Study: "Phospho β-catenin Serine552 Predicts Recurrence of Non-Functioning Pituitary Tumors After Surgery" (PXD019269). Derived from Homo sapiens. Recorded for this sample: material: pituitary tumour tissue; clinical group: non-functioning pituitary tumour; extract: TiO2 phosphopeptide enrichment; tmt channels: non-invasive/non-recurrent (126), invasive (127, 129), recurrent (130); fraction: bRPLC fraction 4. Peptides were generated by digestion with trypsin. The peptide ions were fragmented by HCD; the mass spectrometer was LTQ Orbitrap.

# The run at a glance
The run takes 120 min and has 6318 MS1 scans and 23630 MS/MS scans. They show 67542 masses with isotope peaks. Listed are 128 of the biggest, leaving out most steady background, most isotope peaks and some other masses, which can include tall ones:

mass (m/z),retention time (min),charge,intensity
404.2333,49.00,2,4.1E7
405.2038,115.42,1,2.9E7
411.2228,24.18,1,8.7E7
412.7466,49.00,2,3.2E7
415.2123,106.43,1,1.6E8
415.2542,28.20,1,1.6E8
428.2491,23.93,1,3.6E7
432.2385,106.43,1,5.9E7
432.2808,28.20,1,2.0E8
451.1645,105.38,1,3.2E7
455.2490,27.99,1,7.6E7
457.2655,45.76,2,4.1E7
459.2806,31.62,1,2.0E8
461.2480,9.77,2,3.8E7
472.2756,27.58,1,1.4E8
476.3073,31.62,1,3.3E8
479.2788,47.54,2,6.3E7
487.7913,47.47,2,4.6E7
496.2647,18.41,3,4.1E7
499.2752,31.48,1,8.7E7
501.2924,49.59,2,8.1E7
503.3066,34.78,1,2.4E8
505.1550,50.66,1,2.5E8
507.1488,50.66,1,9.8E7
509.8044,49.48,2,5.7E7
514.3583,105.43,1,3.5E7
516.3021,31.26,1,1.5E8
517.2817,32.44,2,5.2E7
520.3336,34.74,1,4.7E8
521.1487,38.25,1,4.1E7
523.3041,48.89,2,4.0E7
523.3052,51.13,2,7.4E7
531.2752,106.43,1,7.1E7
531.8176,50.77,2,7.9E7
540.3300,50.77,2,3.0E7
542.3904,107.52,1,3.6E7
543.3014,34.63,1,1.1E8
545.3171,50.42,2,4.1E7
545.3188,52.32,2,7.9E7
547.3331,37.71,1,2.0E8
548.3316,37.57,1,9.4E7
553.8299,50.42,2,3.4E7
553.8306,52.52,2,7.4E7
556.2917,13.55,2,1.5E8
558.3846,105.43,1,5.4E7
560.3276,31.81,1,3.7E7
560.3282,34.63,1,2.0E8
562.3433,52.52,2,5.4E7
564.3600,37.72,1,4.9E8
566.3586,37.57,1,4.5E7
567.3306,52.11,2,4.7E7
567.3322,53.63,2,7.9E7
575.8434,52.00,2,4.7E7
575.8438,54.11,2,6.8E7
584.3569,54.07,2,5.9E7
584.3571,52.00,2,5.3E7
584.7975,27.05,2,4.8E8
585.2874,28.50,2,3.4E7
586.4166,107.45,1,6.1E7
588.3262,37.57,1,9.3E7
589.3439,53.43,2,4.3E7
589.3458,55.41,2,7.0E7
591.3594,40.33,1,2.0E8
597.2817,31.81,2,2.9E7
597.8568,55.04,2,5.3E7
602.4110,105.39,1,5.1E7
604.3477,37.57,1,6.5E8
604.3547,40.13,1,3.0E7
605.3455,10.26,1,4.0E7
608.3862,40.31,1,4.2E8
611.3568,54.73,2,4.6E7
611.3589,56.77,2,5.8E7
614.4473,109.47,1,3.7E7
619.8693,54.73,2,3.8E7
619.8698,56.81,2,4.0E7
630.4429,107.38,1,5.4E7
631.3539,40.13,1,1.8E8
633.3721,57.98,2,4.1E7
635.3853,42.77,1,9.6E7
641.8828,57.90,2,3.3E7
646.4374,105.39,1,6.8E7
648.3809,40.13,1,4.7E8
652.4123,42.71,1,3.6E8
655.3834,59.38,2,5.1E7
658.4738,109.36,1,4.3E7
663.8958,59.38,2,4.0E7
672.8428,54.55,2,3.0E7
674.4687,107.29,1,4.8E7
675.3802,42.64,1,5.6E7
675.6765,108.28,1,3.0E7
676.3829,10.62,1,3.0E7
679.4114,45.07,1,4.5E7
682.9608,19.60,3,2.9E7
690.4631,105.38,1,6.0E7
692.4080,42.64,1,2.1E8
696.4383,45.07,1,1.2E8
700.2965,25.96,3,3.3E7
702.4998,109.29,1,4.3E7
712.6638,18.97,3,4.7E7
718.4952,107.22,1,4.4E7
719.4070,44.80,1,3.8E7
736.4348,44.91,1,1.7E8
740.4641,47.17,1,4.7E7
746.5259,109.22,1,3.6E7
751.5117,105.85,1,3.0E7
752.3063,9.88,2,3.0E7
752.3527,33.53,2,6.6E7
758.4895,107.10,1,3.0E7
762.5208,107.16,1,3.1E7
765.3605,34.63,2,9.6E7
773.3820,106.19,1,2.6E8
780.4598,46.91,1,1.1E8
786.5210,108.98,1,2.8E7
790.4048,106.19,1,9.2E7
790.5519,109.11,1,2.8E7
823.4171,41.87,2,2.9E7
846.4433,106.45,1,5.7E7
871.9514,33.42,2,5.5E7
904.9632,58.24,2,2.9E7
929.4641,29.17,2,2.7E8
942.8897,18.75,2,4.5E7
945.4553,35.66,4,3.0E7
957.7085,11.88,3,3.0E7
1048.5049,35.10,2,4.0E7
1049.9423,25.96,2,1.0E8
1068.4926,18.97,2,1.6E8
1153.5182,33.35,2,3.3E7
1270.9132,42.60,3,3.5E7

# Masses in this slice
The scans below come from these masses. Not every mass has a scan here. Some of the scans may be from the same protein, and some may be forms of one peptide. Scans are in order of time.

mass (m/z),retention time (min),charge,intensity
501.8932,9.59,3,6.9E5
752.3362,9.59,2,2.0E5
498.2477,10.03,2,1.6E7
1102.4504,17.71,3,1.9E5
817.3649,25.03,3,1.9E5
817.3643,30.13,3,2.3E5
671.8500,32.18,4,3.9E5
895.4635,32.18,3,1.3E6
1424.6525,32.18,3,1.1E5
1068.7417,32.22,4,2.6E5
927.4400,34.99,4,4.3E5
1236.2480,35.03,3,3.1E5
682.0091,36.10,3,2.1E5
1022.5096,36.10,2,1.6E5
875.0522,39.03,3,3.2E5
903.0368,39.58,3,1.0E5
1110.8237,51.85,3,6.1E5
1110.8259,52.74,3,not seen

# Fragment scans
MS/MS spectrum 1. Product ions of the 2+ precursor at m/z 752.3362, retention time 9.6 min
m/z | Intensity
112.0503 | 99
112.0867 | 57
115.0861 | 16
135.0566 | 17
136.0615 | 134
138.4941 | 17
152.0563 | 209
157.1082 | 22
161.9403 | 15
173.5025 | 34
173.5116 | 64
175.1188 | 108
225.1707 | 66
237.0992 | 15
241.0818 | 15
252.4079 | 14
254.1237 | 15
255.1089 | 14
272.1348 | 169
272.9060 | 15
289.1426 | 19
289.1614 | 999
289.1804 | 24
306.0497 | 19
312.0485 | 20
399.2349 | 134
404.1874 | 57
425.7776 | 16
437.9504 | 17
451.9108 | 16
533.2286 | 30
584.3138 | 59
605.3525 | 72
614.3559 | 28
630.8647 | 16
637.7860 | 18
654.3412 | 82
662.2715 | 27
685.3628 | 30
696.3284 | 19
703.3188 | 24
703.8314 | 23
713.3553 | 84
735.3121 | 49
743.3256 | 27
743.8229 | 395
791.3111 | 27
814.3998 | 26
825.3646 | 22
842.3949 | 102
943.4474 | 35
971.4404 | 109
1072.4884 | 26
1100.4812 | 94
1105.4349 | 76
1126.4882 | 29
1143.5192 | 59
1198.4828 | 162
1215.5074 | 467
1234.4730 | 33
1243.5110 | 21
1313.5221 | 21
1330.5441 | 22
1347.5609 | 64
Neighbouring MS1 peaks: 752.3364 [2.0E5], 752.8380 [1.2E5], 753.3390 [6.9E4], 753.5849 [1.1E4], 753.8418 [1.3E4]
Matches:
1. RLEGQEEEEDNR | 99%
Ions assigned: y1 at 175.1188 | y2 at 289.1614 | y3 at 404.1874 | y4 at 533.2286 | y5 at 662.2715 | y6 at 791.3111 | y9 at 1105.4349 | y10 at 1234.4730 | y11 at 1347.5609 | b3 at 399.2349 | b5 at 584.3138 | b6 at 713.3553 | b7 at 842.3949 | b8 at 971.4404 | b9 at 1100.4812 | b10 at 1215.5074 | y1-H2O at 157.1082 | y2-NH3 at 272.1348 | y11-NH3 at 1330.5441 | b6-NH3 at 696.3284 | b7-NH3 at 825.3646 | b10-NH3 at 1198.4828 | a6 at 685.3628 | a7 at 814.3998 | a8 at 943.4474 | a9 at 1072.4884 | parent-H2O 2+ at 743.3256 | parent-NH3 2+ at 743.8229 | immonium R-NH3 at 112.0867

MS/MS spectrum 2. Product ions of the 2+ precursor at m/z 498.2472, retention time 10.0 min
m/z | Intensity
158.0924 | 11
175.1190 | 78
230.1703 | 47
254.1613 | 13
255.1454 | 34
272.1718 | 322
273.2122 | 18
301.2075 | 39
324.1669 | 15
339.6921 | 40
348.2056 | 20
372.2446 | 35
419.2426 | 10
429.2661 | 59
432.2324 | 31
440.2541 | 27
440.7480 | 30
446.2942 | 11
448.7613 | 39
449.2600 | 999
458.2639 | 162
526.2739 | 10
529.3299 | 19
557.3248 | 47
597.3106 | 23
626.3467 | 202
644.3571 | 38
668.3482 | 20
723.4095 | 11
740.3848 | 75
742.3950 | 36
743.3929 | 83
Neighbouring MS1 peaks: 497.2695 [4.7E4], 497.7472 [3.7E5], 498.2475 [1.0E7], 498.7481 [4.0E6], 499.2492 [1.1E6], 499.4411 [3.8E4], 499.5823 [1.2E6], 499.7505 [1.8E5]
Matches:
1. (tmt)-AAGQS(ph)PR | 99%
Ions assigned: y1 at 175.1190 | y2 at 272.1718 | b1 at 301.2075 | b2 at 372.2446 | b3 at 429.2661 | b4 at 557.3248 | y1-NH3 at 158.0924 | y2-H2O at 254.1613 | y2-NH3 at 255.1454 | y5-H3PO4 at 526.2739 | y6-H3PO4 at 597.3106 | b5-H3PO4 at 626.3467 | a1 at 273.2122 | a4 at 529.3299 | parent-H3PO4 2+ at 449.2600 | whole tag at 230.1703

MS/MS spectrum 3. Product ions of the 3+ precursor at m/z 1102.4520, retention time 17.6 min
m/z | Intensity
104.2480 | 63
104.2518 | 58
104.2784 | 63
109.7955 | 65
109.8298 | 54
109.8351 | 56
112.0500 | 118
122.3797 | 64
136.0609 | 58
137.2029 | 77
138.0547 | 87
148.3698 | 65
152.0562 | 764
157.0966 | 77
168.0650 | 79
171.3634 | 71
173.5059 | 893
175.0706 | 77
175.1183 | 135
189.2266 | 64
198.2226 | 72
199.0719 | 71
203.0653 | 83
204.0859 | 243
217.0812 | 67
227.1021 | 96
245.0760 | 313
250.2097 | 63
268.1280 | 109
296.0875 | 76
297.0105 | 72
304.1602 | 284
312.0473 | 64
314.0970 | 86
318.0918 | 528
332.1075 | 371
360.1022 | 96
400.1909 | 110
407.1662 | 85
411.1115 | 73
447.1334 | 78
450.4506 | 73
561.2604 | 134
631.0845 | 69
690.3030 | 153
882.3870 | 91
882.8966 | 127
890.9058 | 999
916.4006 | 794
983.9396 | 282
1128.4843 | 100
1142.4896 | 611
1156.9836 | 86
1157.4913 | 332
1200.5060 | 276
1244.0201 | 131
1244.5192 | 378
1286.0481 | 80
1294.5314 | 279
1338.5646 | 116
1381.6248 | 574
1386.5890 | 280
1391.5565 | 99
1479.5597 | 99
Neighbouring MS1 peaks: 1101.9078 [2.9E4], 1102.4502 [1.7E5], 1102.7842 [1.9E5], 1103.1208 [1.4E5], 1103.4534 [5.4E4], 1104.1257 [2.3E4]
Matches:
1. SDDESPSTSSGSSDADQRDPAAPEPEEQEER | 99%
Ions assigned: y1 at 175.1183 | y2 at 304.1602 | y4 at 561.2604 | y5 at 690.3030 | y7 at 916.4006 | y9 at 1142.4896 | y12 at 1381.6248 | y15 2+ at 890.9058 | y17 2+ at 983.9396 | y20 2+ at 1128.4843 | y21 2+ at 1156.9836 | y22 2+ at 1200.5060 | y26 2+ at 1386.5890 | b2 at 203.0653 | b3 at 318.0918 | b4 at 447.1334 | y15-NH3 2+ at 882.3870 | a2 at 175.0706 | ES-H2O internal at 199.0719 | ES internal at 217.0812 | PE internal at 227.1021 | DE internal at 245.0760 | DES-H2O internal at 314.0970 | DES internal at 332.1075 | DDE internal at 360.1022 | DQR internal at 400.1909 | y15-NH3 2+ isotope at 882.8966

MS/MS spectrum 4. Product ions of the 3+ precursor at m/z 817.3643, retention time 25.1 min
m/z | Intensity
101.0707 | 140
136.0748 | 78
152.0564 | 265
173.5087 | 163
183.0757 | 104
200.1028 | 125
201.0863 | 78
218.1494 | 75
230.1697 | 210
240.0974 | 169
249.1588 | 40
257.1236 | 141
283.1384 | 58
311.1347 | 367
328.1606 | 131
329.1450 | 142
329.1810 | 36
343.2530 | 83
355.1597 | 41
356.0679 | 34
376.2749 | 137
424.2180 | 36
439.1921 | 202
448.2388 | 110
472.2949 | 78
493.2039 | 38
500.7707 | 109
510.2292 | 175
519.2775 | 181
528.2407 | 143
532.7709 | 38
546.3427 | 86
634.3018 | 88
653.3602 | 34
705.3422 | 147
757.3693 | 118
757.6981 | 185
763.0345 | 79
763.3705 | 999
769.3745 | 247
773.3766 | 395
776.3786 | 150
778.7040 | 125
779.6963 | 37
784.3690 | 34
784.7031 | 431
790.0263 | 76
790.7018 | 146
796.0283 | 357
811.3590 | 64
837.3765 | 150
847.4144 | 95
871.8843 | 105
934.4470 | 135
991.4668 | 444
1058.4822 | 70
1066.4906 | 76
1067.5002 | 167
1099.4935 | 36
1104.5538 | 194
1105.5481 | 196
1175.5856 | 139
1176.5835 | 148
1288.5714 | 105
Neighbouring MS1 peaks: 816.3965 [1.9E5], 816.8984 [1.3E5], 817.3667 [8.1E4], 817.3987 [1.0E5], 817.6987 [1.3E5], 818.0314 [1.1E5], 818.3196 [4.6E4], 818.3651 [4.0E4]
Matches:
1. (tmt)-LEGQEEEEDNRDS(ph)SM(ox)K(tmt) | 80%
2. (tmt)-LEGQEEEEDNRDSS(ph)M(ox)K(tmt) | 10%
Ions assigned for the first candidate: y1 at 376.2749 | b1 at 343.2530 | b2 at 472.2949 | b9 at 1288.5714 | b12 2+ at 837.3765 | y3-CH4SO at 546.3427 | y7-H3PO4 2+ at 532.7709 | b13-H3PO4 2+ at 871.8843 | parent-H3PO4 3+ at 784.7031 | parent-CH4SO 3+ at 796.0283 | parent-H2O 3+ at 811.3590 | immonium Q at 101.0707 | whole tag at 230.1697

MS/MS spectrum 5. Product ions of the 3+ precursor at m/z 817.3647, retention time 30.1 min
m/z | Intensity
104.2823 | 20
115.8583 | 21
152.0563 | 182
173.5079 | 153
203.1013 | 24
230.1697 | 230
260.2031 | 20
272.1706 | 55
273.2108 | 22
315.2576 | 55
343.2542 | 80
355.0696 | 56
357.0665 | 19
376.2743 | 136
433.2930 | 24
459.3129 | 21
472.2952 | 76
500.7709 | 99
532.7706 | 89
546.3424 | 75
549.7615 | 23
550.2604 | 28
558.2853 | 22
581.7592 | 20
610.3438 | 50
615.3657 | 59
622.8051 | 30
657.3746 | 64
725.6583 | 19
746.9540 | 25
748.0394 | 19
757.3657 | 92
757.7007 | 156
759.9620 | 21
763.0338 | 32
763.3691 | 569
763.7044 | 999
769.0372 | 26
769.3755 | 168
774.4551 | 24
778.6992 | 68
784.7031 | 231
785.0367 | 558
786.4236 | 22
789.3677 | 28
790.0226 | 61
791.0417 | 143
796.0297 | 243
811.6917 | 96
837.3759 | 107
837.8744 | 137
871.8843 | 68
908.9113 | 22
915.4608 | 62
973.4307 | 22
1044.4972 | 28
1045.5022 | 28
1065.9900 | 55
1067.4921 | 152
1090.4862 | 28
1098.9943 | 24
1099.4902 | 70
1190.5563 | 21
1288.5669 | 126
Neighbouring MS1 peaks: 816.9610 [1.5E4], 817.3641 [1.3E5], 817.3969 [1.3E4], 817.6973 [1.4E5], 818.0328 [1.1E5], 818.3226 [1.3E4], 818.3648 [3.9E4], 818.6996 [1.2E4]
Matches:
1. (tmt)-LEGQEEEEDNRDS(ph)SM(ox)K(tmt) | 98%
Ions assigned: y1 at 376.2743 | y3 at 610.3438 | y7 2+ at 581.7592 | b1 at 343.2542 | b2 at 472.2952 | b4 at 657.3746 | b5 at 786.4236 | b6 at 915.4608 | b7 at 1044.4972 | b9 at 1288.5669 | b12 2+ at 837.3759 | y2-CH4SO at 459.3129 | y3-CH4SO at 546.3424 | y7-H3PO4 2+ at 532.7706 | y7-CH4SO 2+ at 549.7615 | b13-H3PO4 2+ at 871.8843 | a1 at 315.2576 | parent-H3PO4 3+ at 784.7031 | parent-CH4SO 3+ at 796.0297 | parent-NH3 3+ at 811.6917 | whole tag at 230.1697 | y7-CH4SO 2+ isotope at 550.2604 | parent-H3PO4 3+ isotope at 785.0367 | b12 2+ isotope at 837.8744 | b7 isotope at 1045.5022

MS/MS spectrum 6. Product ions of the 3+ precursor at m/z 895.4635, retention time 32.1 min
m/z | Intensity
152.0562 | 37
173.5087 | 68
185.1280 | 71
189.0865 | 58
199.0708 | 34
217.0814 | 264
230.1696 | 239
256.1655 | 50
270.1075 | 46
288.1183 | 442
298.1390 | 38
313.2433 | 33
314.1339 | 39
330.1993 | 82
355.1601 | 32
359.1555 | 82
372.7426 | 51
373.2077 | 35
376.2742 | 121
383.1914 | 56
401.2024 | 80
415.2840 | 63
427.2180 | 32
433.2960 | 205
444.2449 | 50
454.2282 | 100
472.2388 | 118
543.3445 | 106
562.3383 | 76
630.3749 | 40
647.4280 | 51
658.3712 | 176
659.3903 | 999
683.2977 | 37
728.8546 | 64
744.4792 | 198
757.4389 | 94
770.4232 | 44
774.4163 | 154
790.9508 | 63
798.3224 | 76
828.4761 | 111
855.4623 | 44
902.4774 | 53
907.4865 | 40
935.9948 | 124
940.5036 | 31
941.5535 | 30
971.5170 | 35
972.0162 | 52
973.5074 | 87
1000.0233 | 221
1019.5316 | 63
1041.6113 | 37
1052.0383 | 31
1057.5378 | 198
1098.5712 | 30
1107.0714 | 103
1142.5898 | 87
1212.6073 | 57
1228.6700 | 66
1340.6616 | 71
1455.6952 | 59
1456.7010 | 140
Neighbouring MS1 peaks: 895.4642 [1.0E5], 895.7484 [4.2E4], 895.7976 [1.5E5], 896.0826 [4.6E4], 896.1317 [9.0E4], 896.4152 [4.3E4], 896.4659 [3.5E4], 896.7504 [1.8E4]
Matches:
1. SEALAVDGAGK(tmt)PGAEEAQDPEGK(tmt) | 99%
Ions assigned: y1 at 376.2742 | y2 at 433.2960 | y3 at 562.3383 | y4 at 659.3903 | y4 2+ at 330.1993 | y5 at 774.4163 | y6 at 902.4774 | y7 at 973.5074 | y12 at 1456.7010 | y12 2+ at 728.8546 | y13 2+ at 907.4865 | y14 2+ at 935.9948 | y15 2+ at 971.5170 | y16 2+ at 1000.0233 | y17 2+ at 1057.5378 | y18 2+ at 1107.0714 | y19 2+ at 1142.5898 | b2 at 217.0814 | b3 at 288.1183 | b4 at 401.2024 | b5 at 472.2388 | b11 at 1228.6700 | y2-H2O at 415.2840 | b2-H2O at 199.0708 | b3-H2O at 270.1075 | b4-H2O at 383.1914 | b5-H2O at 454.2282 | a2 at 189.0865 | a4 at 373.2077 | a5 at 444.2449 | AL internal at 185.1280 | ALA internal at 256.1655 | PGAE internal at 355.1601 | GAGK(tmt) internal at 543.3445 | whole tag at 230.1696 | y15 2+ isotope at 972.0162

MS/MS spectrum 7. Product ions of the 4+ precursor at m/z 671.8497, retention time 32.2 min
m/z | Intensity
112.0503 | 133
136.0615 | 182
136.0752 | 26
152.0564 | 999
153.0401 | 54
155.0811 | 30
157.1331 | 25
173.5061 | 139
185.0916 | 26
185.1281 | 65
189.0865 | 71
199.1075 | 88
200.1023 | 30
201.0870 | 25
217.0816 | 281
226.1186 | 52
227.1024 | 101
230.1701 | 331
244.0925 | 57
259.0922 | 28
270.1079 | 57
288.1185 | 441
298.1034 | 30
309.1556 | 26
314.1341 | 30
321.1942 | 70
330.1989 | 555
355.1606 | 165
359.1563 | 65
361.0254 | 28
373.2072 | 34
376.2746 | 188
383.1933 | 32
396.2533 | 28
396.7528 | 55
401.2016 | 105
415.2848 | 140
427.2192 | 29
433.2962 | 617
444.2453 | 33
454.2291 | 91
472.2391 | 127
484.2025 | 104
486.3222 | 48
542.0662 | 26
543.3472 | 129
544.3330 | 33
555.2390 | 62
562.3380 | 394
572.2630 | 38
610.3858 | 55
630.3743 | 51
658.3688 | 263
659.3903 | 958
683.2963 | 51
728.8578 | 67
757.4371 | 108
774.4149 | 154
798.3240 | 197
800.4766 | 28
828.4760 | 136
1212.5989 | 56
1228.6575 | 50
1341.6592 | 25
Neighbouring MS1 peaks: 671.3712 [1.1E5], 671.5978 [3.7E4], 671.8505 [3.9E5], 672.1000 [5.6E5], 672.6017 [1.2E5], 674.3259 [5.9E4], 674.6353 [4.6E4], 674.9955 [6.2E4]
The same neutral mass as scan 6, in a different charge state and at about the same time. Recurring here: scan 6's b5, y1, y2, y3, y4, y4 2+, y5 and y12 2+.
Matches:
1. SEALAVDGAGK(tmt)PGAEEAQDPEGK(tmt) | 90%
Ions assigned: y1 at 376.2746 | y2 at 433.2962 | y3 at 562.3380 | y4 at 659.3903 | y4 2+ at 330.1989 | y5 at 774.4149 | y12 2+ at 728.8578 | b2 at 217.0816 | b3 at 288.1185 | b4 at 401.2016 | b5 at 472.2391 | y2-H2O at 415.2848 | y3-H2O at 544.3330 | y4-H2O 2+ at 321.1942 | b3-H2O at 270.1079 | b4-H2O at 383.1933 | b5-H2O at 454.2291 | a2 at 189.0865 | a4 at 373.2072 | a5 at 444.2453 | PG internal at 155.0811 | AL-CO internal at 157.1331 | AL internal at 185.1281 | PE-CO internal at 199.1075 | AQ internal at 200.1023 | EA internal at 201.0870 | PGA internal at 226.1186 | PE internal at 227.1024 | QD internal at 244.0925 | EE internal at 259.0922 | PGAE internal at 355.1606 | PGAEE internal at 484.2025 | AGK(tmt) internal at 486.3222 | GAGK(tmt) internal at 543.3472 | PGAEEA internal at 555.2390 | whole tag at 230.1701

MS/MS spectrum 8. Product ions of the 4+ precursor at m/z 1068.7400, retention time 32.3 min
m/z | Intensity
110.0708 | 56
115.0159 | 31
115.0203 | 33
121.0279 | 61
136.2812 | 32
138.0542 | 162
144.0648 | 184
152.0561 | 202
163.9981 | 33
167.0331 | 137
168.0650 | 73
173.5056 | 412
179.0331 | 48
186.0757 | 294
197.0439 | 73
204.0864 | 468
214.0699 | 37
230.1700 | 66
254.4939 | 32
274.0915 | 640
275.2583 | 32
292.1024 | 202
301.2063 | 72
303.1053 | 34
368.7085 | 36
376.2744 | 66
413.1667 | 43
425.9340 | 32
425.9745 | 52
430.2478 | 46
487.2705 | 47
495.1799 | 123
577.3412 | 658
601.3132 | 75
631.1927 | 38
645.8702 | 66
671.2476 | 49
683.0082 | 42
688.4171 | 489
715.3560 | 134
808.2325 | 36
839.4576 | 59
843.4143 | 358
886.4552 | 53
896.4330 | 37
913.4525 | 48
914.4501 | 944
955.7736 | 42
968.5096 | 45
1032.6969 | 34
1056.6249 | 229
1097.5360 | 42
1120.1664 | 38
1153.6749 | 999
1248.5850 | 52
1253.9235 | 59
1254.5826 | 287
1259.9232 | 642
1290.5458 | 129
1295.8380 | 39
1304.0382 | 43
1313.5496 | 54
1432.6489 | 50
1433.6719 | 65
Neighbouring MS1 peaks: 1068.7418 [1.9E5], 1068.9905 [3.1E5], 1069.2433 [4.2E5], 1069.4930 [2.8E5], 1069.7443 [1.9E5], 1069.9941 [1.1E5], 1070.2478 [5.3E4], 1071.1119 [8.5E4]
Matches:
1. (tmt)-AEGNNQAPGEEEEEEEEATNTHPPASLPSQK(tmt) with O-linked sugar of composition HexNAc1NeuAc1 (+494.175 Da); the site is not settled | 90%
Ions assigned: y1 at 376.2744 | y4 at 688.4171 | y8 at 1056.6249 | y9 at 1153.6749 | y9 2+ at 577.3412 | y10 2+ at 645.8702 | y14 2+ at 839.4576 | y18 2+ at 1097.5360 | b1 at 301.2063 | b2 at 430.2478 | b3 at 487.2705 | b4 at 601.3132 | b5 at 715.3560 | b6 at 843.4143 | b7 at 914.4501 | b7-H2O at 896.4330 | b22-H2O 2+ at 1304.0382 | a7 at 886.4552 | oxonium HexNAc fragment at 138.0542 | oxonium HexNAc fragment at 144.0648 | oxonium HexNAc-2H2O at 168.0650 | oxonium HexNAc-H2O at 186.0757 | oxonium HexNAc at 204.0864 | oxonium NeuAc-H2O at 274.0915 | oxonium NeuAc at 292.1024 | Y0 3+ at 1259.9232 | PGEE internal at 413.1667 | PGEEEE internal at 671.2476 | immonium H at 110.0708 | whole tag at 230.1700

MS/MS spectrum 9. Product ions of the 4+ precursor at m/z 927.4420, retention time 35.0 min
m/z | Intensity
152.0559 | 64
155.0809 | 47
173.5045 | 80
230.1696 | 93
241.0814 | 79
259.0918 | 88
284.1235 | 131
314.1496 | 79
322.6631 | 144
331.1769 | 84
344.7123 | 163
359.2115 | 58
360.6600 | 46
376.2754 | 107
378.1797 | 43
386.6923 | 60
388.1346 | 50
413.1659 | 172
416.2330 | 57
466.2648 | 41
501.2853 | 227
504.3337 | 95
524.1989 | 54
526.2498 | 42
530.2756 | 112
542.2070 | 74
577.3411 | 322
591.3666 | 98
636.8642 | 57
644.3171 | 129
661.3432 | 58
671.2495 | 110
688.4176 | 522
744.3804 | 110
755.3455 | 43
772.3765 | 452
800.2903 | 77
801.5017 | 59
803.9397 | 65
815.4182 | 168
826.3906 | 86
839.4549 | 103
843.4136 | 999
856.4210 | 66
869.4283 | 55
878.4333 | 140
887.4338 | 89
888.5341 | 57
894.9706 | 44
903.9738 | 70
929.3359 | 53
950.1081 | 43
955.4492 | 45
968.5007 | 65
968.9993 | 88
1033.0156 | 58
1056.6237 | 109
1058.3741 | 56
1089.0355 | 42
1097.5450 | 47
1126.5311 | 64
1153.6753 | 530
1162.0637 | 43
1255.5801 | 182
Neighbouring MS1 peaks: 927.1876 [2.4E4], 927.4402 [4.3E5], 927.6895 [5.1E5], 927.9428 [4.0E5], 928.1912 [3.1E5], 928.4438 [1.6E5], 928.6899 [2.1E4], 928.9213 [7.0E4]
Matches:
1. (tmt)-EGNNQAPGEEEEEEEEATNTHPPASLPSQK(tmt) | 99%
Ions assigned: y1 at 376.2754 | y2 at 504.3337 | y3 at 591.3666 | y4 at 688.4176 | y4 2+ at 344.7123 | y5 at 801.5017 | y6 at 888.5341 | y8 at 1056.6237 | y9 at 1153.6753 | y9 2+ at 577.3411 | y13 2+ at 803.9397 | y14 2+ at 839.4549 | y15 2+ at 903.9738 | y16 2+ at 968.5007 | y17 2+ at 1033.0156 | y18 2+ at 1097.5450 | y19 2+ at 1162.0637 | y24 3+ at 955.4492 | b1 at 359.2115 | b2 at 416.2330 | b3 at 530.2756 | b4 at 644.3171 | b5 at 772.3765 | b6 at 843.4136 | b9 at 1126.5311 | b10 at 1255.5801 | y10-H2O 2+ at 636.8642 | y15-H2O 2+ at 894.9706 | y18-NH3 2+ at 1089.0355 | b5-NH3 at 755.3455 | b6-NH3 at 826.3906 | a5 at 744.3804 | a6 at 815.4182 | PG internal at 155.0809 | EE-H2O internal at 241.0814 | EE internal at 259.0918 | PGE internal at 284.1235 | EEE internal at 388.1346 | PGEE internal at 413.1659 | PPASL internal at 466.2648 | PGEEE internal at 542.2070 | PGEEEE internal at 671.2495 | whole tag at 230.1696 | y16 2+ isotope at 968.9993

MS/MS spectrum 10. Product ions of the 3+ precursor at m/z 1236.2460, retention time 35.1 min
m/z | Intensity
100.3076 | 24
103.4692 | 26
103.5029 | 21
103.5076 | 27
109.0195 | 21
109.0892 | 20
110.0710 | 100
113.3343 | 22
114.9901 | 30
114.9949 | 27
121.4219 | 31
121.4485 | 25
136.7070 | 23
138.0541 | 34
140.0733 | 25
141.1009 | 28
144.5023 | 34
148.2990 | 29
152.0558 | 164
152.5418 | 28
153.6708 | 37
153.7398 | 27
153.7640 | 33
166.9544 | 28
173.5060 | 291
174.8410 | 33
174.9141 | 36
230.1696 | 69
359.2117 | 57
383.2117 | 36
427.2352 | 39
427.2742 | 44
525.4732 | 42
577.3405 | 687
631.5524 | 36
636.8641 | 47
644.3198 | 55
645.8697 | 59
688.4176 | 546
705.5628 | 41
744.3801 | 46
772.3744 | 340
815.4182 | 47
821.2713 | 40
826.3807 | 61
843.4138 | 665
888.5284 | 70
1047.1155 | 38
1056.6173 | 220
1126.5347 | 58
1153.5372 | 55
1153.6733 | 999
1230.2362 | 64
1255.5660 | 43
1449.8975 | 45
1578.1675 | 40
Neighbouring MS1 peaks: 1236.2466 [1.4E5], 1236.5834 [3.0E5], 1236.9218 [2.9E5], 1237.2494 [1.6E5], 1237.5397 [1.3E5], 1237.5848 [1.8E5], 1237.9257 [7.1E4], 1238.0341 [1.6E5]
Same neutral mass as scan 9, in a different charge state and at about the same time. The peaks in common include scan 9's b6, b9, b10, y4, y6, y8, y9 and y9 2+.
Matches:
1. (tmt)-EGNNQAPGEEEEEEEEATNTHPPASLPSQK(tmt) | 90%
Ions assigned: y4 at 688.4176 | y6 at 888.5284 | y8 at 1056.6173 | y9 at 1153.6733 | y9 2+ at 577.3405 | y10 2+ at 645.8697 | b1 at 359.2117 | b4 at 644.3198 | b5 at 772.3744 | b6 at 843.4138 | b9 at 1126.5347 | b10 at 1255.5660 | y10-H2O 2+ at 636.8641 | y19-NH3 2+ at 1153.5372 | b6-NH3 at 826.3807 | a5 at 744.3801 | a6 at 815.4182 | parent-H2O 3+ at 1230.2362 | immonium H at 110.0710 | whole tag at 230.1696

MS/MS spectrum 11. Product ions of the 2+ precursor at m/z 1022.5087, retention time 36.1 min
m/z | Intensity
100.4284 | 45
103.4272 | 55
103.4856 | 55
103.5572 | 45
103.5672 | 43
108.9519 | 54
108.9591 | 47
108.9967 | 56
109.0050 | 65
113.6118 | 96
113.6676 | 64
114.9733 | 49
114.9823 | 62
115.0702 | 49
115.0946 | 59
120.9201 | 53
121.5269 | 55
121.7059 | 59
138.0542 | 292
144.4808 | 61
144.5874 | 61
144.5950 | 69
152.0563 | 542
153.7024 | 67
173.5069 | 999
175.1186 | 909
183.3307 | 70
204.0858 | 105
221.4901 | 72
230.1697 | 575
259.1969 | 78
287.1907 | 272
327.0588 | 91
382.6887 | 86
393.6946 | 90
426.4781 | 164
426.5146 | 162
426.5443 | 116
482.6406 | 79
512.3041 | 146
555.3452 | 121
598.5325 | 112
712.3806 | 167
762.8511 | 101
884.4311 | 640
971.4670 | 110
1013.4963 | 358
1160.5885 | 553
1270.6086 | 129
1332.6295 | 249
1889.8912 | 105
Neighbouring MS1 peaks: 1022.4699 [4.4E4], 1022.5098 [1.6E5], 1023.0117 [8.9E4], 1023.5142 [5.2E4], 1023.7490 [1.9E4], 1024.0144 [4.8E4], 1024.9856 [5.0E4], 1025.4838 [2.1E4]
Matches:
1. (tmt)-GPQAEGDSEGLSQGLVDR | 85%
2. anything else | 15%
Ions assigned: y1 at 175.1186 | y11 at 1160.5885 | y13 at 1332.6295 | b1 at 287.1907 | b3 at 512.3041 | b5 at 712.3806 | b7 at 884.4311 | b8 at 971.4670 | b11 at 1270.6086 | a1 at 259.1969 | parent-H2O 2+ at 1013.4963 | whole tag at 230.1697

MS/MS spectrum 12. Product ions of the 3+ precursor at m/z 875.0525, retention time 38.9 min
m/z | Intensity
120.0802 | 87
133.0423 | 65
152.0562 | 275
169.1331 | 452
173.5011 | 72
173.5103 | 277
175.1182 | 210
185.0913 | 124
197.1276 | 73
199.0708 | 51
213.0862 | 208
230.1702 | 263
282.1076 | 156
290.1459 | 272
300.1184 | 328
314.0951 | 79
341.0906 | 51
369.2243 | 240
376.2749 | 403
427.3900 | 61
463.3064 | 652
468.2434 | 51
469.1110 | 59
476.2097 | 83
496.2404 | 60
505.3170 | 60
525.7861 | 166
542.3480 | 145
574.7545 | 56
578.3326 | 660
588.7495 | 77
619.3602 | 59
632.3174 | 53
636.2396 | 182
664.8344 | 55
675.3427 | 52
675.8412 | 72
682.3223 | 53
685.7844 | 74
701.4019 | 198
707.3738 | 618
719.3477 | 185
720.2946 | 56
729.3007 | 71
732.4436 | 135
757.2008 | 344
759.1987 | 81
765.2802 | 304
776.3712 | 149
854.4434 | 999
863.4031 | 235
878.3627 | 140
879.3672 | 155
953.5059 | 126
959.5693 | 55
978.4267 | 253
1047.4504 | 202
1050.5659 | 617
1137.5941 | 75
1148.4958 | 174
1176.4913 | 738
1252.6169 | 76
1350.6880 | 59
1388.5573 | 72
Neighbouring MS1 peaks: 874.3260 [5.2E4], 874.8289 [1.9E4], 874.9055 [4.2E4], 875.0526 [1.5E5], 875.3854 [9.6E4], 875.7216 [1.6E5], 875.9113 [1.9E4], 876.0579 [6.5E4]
Matches:
1. (tmt)-GSGSGGSGSDS(ph)EPDSPVFEDSK(tmt) | 99%
Ions assigned: y1 at 376.2749 | y2 at 463.3064 | y3 at 578.3326 | y4 at 707.3738 | y5 at 854.4434 | y6 at 953.5059 | y7 at 1050.5659 | y7 2+ at 525.7861 | y8 at 1137.5941 | y9 at 1252.6169 | y10 2+ at 675.3427 | b6 at 632.3174 | b7 at 719.3477 | b8 at 776.3712 | b9 at 863.4031 | b10 at 978.4267 | b11-H3PO4 at 1047.4504 | b12-H3PO4 at 1176.4913 | PV-CO internal at 169.1331 | SP internal at 185.0913 | PV internal at 197.1276 | PD internal at 213.0862 | PDS-H2O internal at 282.1076 | PDS internal at 300.1184 | PDSPV internal at 496.2404 | immonium F at 120.0802 | whole tag at 230.1702 | y10 2+ isotope at 675.8412

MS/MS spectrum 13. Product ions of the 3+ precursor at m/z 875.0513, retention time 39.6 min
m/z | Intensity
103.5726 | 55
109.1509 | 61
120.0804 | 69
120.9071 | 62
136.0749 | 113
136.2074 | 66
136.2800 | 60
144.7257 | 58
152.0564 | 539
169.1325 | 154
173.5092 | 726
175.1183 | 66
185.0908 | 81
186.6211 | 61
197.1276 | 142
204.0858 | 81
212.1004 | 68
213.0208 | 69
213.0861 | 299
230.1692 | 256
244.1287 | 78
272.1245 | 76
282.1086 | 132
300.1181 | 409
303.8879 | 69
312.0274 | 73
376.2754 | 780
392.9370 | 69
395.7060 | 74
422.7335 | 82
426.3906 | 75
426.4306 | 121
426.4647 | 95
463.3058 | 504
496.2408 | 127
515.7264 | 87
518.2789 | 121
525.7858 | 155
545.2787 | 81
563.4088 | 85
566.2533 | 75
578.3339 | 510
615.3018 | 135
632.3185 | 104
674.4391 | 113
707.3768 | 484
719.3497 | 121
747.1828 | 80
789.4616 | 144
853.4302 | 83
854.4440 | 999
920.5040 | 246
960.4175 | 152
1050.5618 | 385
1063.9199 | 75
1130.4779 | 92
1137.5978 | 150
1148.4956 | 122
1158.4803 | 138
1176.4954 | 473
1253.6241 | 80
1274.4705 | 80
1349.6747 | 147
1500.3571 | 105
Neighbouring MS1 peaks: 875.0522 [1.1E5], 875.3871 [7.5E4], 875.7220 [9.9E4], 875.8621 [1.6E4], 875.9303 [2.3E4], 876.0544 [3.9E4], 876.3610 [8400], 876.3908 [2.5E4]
Same precursor as scan 12. A modification may sit on another residue here, which would move the fragments between the two sites. Recurring here: that scan's y1, y2, y3, y4, y5, y7, y7 2+ and y8.
Matches:
1. (tmt)-GSGSGGSGS(ph)DSEPDSPVFEDSK(tmt) | 85%
2. (tmt)-GSGSGGSGSDS(ph)EPDSPVFEDSK(tmt) | 5%
3. (tmt)-GSGSGGS(ph)GSDSEPDSPVFEDSK(tmt) | 5%
Ions assigned for the first candidate: y1 at 376.2754 | y2 at 463.3058 | y3 at 578.3339 | y4 at 707.3768 | y5 at 854.4440 | y7 at 1050.5618 | y7 2+ at 525.7858 | y8 at 1137.5978 | y10 at 1349.6747 | b4 at 518.2789 | b6 at 632.3185 | b7 at 719.3497 | b12 at 1274.4705 | b10-H3PO4 at 960.4175 | b12-H3PO4 at 1176.4954 | PV-CO internal at 169.1325 | SP internal at 185.0908 | PV internal at 197.1276 | PD internal at 213.0861 | PDS-H2O internal at 282.1086 | PDS internal at 300.1181 | PDSPV internal at 496.2408 | immonium F at 120.0804 | whole tag at 230.1692

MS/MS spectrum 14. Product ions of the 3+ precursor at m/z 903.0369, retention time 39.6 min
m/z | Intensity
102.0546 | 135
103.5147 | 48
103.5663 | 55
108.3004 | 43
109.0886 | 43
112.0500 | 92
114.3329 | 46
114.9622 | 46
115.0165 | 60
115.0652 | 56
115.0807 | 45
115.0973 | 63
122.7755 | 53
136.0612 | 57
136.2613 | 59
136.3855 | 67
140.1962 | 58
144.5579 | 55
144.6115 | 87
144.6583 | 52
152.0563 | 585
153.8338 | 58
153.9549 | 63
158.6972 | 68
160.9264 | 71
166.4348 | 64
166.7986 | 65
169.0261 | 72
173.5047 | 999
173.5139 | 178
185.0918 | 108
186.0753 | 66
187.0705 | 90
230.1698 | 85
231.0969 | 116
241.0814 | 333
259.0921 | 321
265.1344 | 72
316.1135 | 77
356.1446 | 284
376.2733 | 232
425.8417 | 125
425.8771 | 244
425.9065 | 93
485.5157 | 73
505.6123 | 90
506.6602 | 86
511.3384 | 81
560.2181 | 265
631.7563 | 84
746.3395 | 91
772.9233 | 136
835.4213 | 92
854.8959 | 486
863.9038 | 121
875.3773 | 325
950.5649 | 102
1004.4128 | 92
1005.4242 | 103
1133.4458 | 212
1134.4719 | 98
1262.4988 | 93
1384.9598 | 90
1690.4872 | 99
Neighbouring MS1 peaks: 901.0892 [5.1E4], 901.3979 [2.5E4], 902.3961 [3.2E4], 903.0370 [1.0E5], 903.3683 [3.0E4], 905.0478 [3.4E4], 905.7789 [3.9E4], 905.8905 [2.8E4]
Matches:
1. (tmt)-EEEEEEEEEAEAGEEAVPEEEG | 90%
Ions assigned: y5 at 560.2181 | b4 at 746.3395 | b5 at 875.3773 | b6 at 1004.4128 | b7 at 1133.4458 | b8 at 1262.4988 | y2-H2O at 187.0705 | y3-H2O at 316.1135 | immonium E at 102.0546 | whole tag at 230.1698 | b6 isotope at 1005.4242

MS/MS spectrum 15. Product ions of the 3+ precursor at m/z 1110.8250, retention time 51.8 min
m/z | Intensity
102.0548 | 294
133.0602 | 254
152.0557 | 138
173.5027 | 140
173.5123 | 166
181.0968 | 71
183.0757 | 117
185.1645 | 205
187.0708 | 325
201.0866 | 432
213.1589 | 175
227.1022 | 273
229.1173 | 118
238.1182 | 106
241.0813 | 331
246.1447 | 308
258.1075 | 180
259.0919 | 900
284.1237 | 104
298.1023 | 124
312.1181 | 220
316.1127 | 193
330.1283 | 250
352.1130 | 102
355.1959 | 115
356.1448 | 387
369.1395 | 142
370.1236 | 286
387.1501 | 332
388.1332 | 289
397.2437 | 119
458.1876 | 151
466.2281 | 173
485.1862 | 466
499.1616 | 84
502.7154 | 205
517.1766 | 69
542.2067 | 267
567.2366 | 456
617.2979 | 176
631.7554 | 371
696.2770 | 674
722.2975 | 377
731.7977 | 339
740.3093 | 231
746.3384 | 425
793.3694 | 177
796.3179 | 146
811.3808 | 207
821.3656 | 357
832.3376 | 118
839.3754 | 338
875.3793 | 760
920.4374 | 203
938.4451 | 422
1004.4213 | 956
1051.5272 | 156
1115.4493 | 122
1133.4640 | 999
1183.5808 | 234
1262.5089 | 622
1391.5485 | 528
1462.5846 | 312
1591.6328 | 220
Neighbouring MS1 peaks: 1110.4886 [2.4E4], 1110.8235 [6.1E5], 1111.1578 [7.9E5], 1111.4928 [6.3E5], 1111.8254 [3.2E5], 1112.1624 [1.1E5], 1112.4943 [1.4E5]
Against scan 14, this peptide measures about 623.36 Da heavier. Recurring here: scan 14's b4, b5, b6, b7 and b8. Shifted by that mass: that scan's y5 to 1183.5808 (y11 here).
Matches:
1. (tmt)-EEEEEEEEEAEAGEEAVPEEEGPTVVLN | 90%
Ions assigned: y1 at 133.0602 | y2 at 246.1447 | y11 at 1183.5808 | b3 at 617.2979 | b4 at 746.3384 | b5 at 875.3793 | b6 at 1004.4213 | b7 at 1133.4640 | b8 at 1262.5089 | b9 at 1391.5485 | b10 at 1462.5846 | b11 at 1591.6328 | y2-NH3 at 229.1173 | b7-H2O at 1115.4493 | EAG internal at 258.1075 | EGP internal at 284.1237 | GEE-H2O internal at 298.1023 | EEA-H2O internal at 312.1181 | GEE internal at 316.1127 | EEA internal at 330.1283 | GPTV internal at 355.1959 | PEE internal at 356.1448 | EEE-H2O internal at 370.1236 | EAGE internal at 387.1501 | EEE internal at 388.1332 | PTVV internal at 397.2437 | PEEE internal at 485.1862 | EEEE internal at 517.1766 | PEEEG internal at 542.2067 | immonium E at 102.0548

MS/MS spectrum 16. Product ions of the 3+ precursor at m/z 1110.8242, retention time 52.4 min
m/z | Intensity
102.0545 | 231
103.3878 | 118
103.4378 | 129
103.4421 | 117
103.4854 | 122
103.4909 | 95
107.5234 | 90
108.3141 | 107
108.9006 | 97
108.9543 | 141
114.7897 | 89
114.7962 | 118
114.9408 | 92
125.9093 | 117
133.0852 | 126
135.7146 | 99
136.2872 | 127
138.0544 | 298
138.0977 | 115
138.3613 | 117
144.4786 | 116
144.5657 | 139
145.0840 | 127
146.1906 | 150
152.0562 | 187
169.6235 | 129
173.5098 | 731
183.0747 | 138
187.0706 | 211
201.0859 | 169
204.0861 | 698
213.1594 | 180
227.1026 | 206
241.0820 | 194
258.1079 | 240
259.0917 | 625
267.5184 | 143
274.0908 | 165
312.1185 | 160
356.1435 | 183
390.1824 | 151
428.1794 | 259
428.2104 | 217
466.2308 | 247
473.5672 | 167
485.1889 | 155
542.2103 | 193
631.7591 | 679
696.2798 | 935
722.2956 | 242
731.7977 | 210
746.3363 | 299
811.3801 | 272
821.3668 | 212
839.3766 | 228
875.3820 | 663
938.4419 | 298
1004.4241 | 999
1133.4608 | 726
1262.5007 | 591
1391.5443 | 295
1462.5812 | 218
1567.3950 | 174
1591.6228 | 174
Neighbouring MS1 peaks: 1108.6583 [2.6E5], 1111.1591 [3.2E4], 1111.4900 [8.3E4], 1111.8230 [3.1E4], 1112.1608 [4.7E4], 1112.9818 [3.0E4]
Same precursor as scan 15. The peaks in common include that scan's b4, b5, b6, b7, b8, b9, b10 and b11.
Matches:
1. (tmt)-EEEEEEEEEAEAGEEAVPEEEGPTVVLN | 90%
Ions assigned: b4 at 746.3363 | b5 at 875.3820 | b6 at 1004.4241 | b7 at 1133.4608 | b8 at 1262.5007 | b9 at 1391.5443 | b10 at 1462.5812 | b11 at 1591.6228 | EAG internal at 258.1079 | PEE internal at 356.1435 | immonium E at 102.0545

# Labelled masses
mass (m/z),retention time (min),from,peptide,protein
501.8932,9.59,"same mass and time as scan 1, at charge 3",RLEGQEEEEDNR,CHGA
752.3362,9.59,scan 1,RLEGQEEEEDNR,CHGA
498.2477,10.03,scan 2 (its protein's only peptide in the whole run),(tmt)-AAGQS(ph)PR,TBCB (rests on one peptide)
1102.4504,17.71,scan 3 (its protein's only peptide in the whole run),SDDESPSTSSGSSDADQRDPAAPEPEEQEER,UBE2E3 (rests on one peptide)
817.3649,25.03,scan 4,(tmt)-LEGQEEEEDNRDS(ph)SM(ox)K(tmt) (site uncertain),CHGA
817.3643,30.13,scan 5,(tmt)-LEGQEEEEDNRDS(ph)SM(ox)K(tmt),CHGA
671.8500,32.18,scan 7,SEALAVDGAGK(tmt)PGAEEAQDPEGK(tmt),CHGA
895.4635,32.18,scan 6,SEALAVDGAGK(tmt)PGAEEAQDPEGK(tmt),CHGA
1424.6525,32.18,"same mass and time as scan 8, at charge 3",(tmt)-AEGNNQAPGEEEEEEEEATNTHPPASLPSQK(tmt) + O-linked sugar of composition HexNAc1NeuAc1 (+494.175 Da) (site open),CHGA
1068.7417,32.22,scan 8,(tmt)-AEGNNQAPGEEEEEEEEATNTHPPASLPSQK(tmt) + O-linked sugar of composition HexNAc1NeuAc1 (+494.175 Da) (site open),CHGA
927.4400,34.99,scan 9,(tmt)-EGNNQAPGEEEEEEEEATNTHPPASLPSQK(tmt),CHGA
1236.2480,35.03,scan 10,(tmt)-EGNNQAPGEEEEEEEEATNTHPPASLPSQK(tmt),CHGA
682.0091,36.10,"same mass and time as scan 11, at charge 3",(tmt)-GPQAEGDSEGLSQGLVDR,CHGA
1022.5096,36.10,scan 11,(tmt)-GPQAEGDSEGLSQGLVDR,CHGA
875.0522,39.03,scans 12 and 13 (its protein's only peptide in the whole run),(tmt)-GSGSGGSGSDS(ph)EPDSPVFEDSK(tmt),SREBF1 (rests on one peptide)
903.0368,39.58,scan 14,(tmt)-EEEEEEEEEAEAGEEAVPEEEG,CHGA
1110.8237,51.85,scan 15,(tmt)-EEEEEEEEEAEAGEEAVPEEEGPTVVLN,CHGA
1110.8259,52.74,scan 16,(tmt)-EEEEEEEEEAEAGEEAVPEEEGPTVVLN,CHGA

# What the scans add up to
- Scans 1, 4, 5, 6, 7, 8, 9, 10, 11, 14, 15 and 16: 8 peptides of Chromogranin-A (CHGA, P10645). These scans cover residues 163-193, 196-213, 228-255, 272-294 and 357-373 of its 457 residues.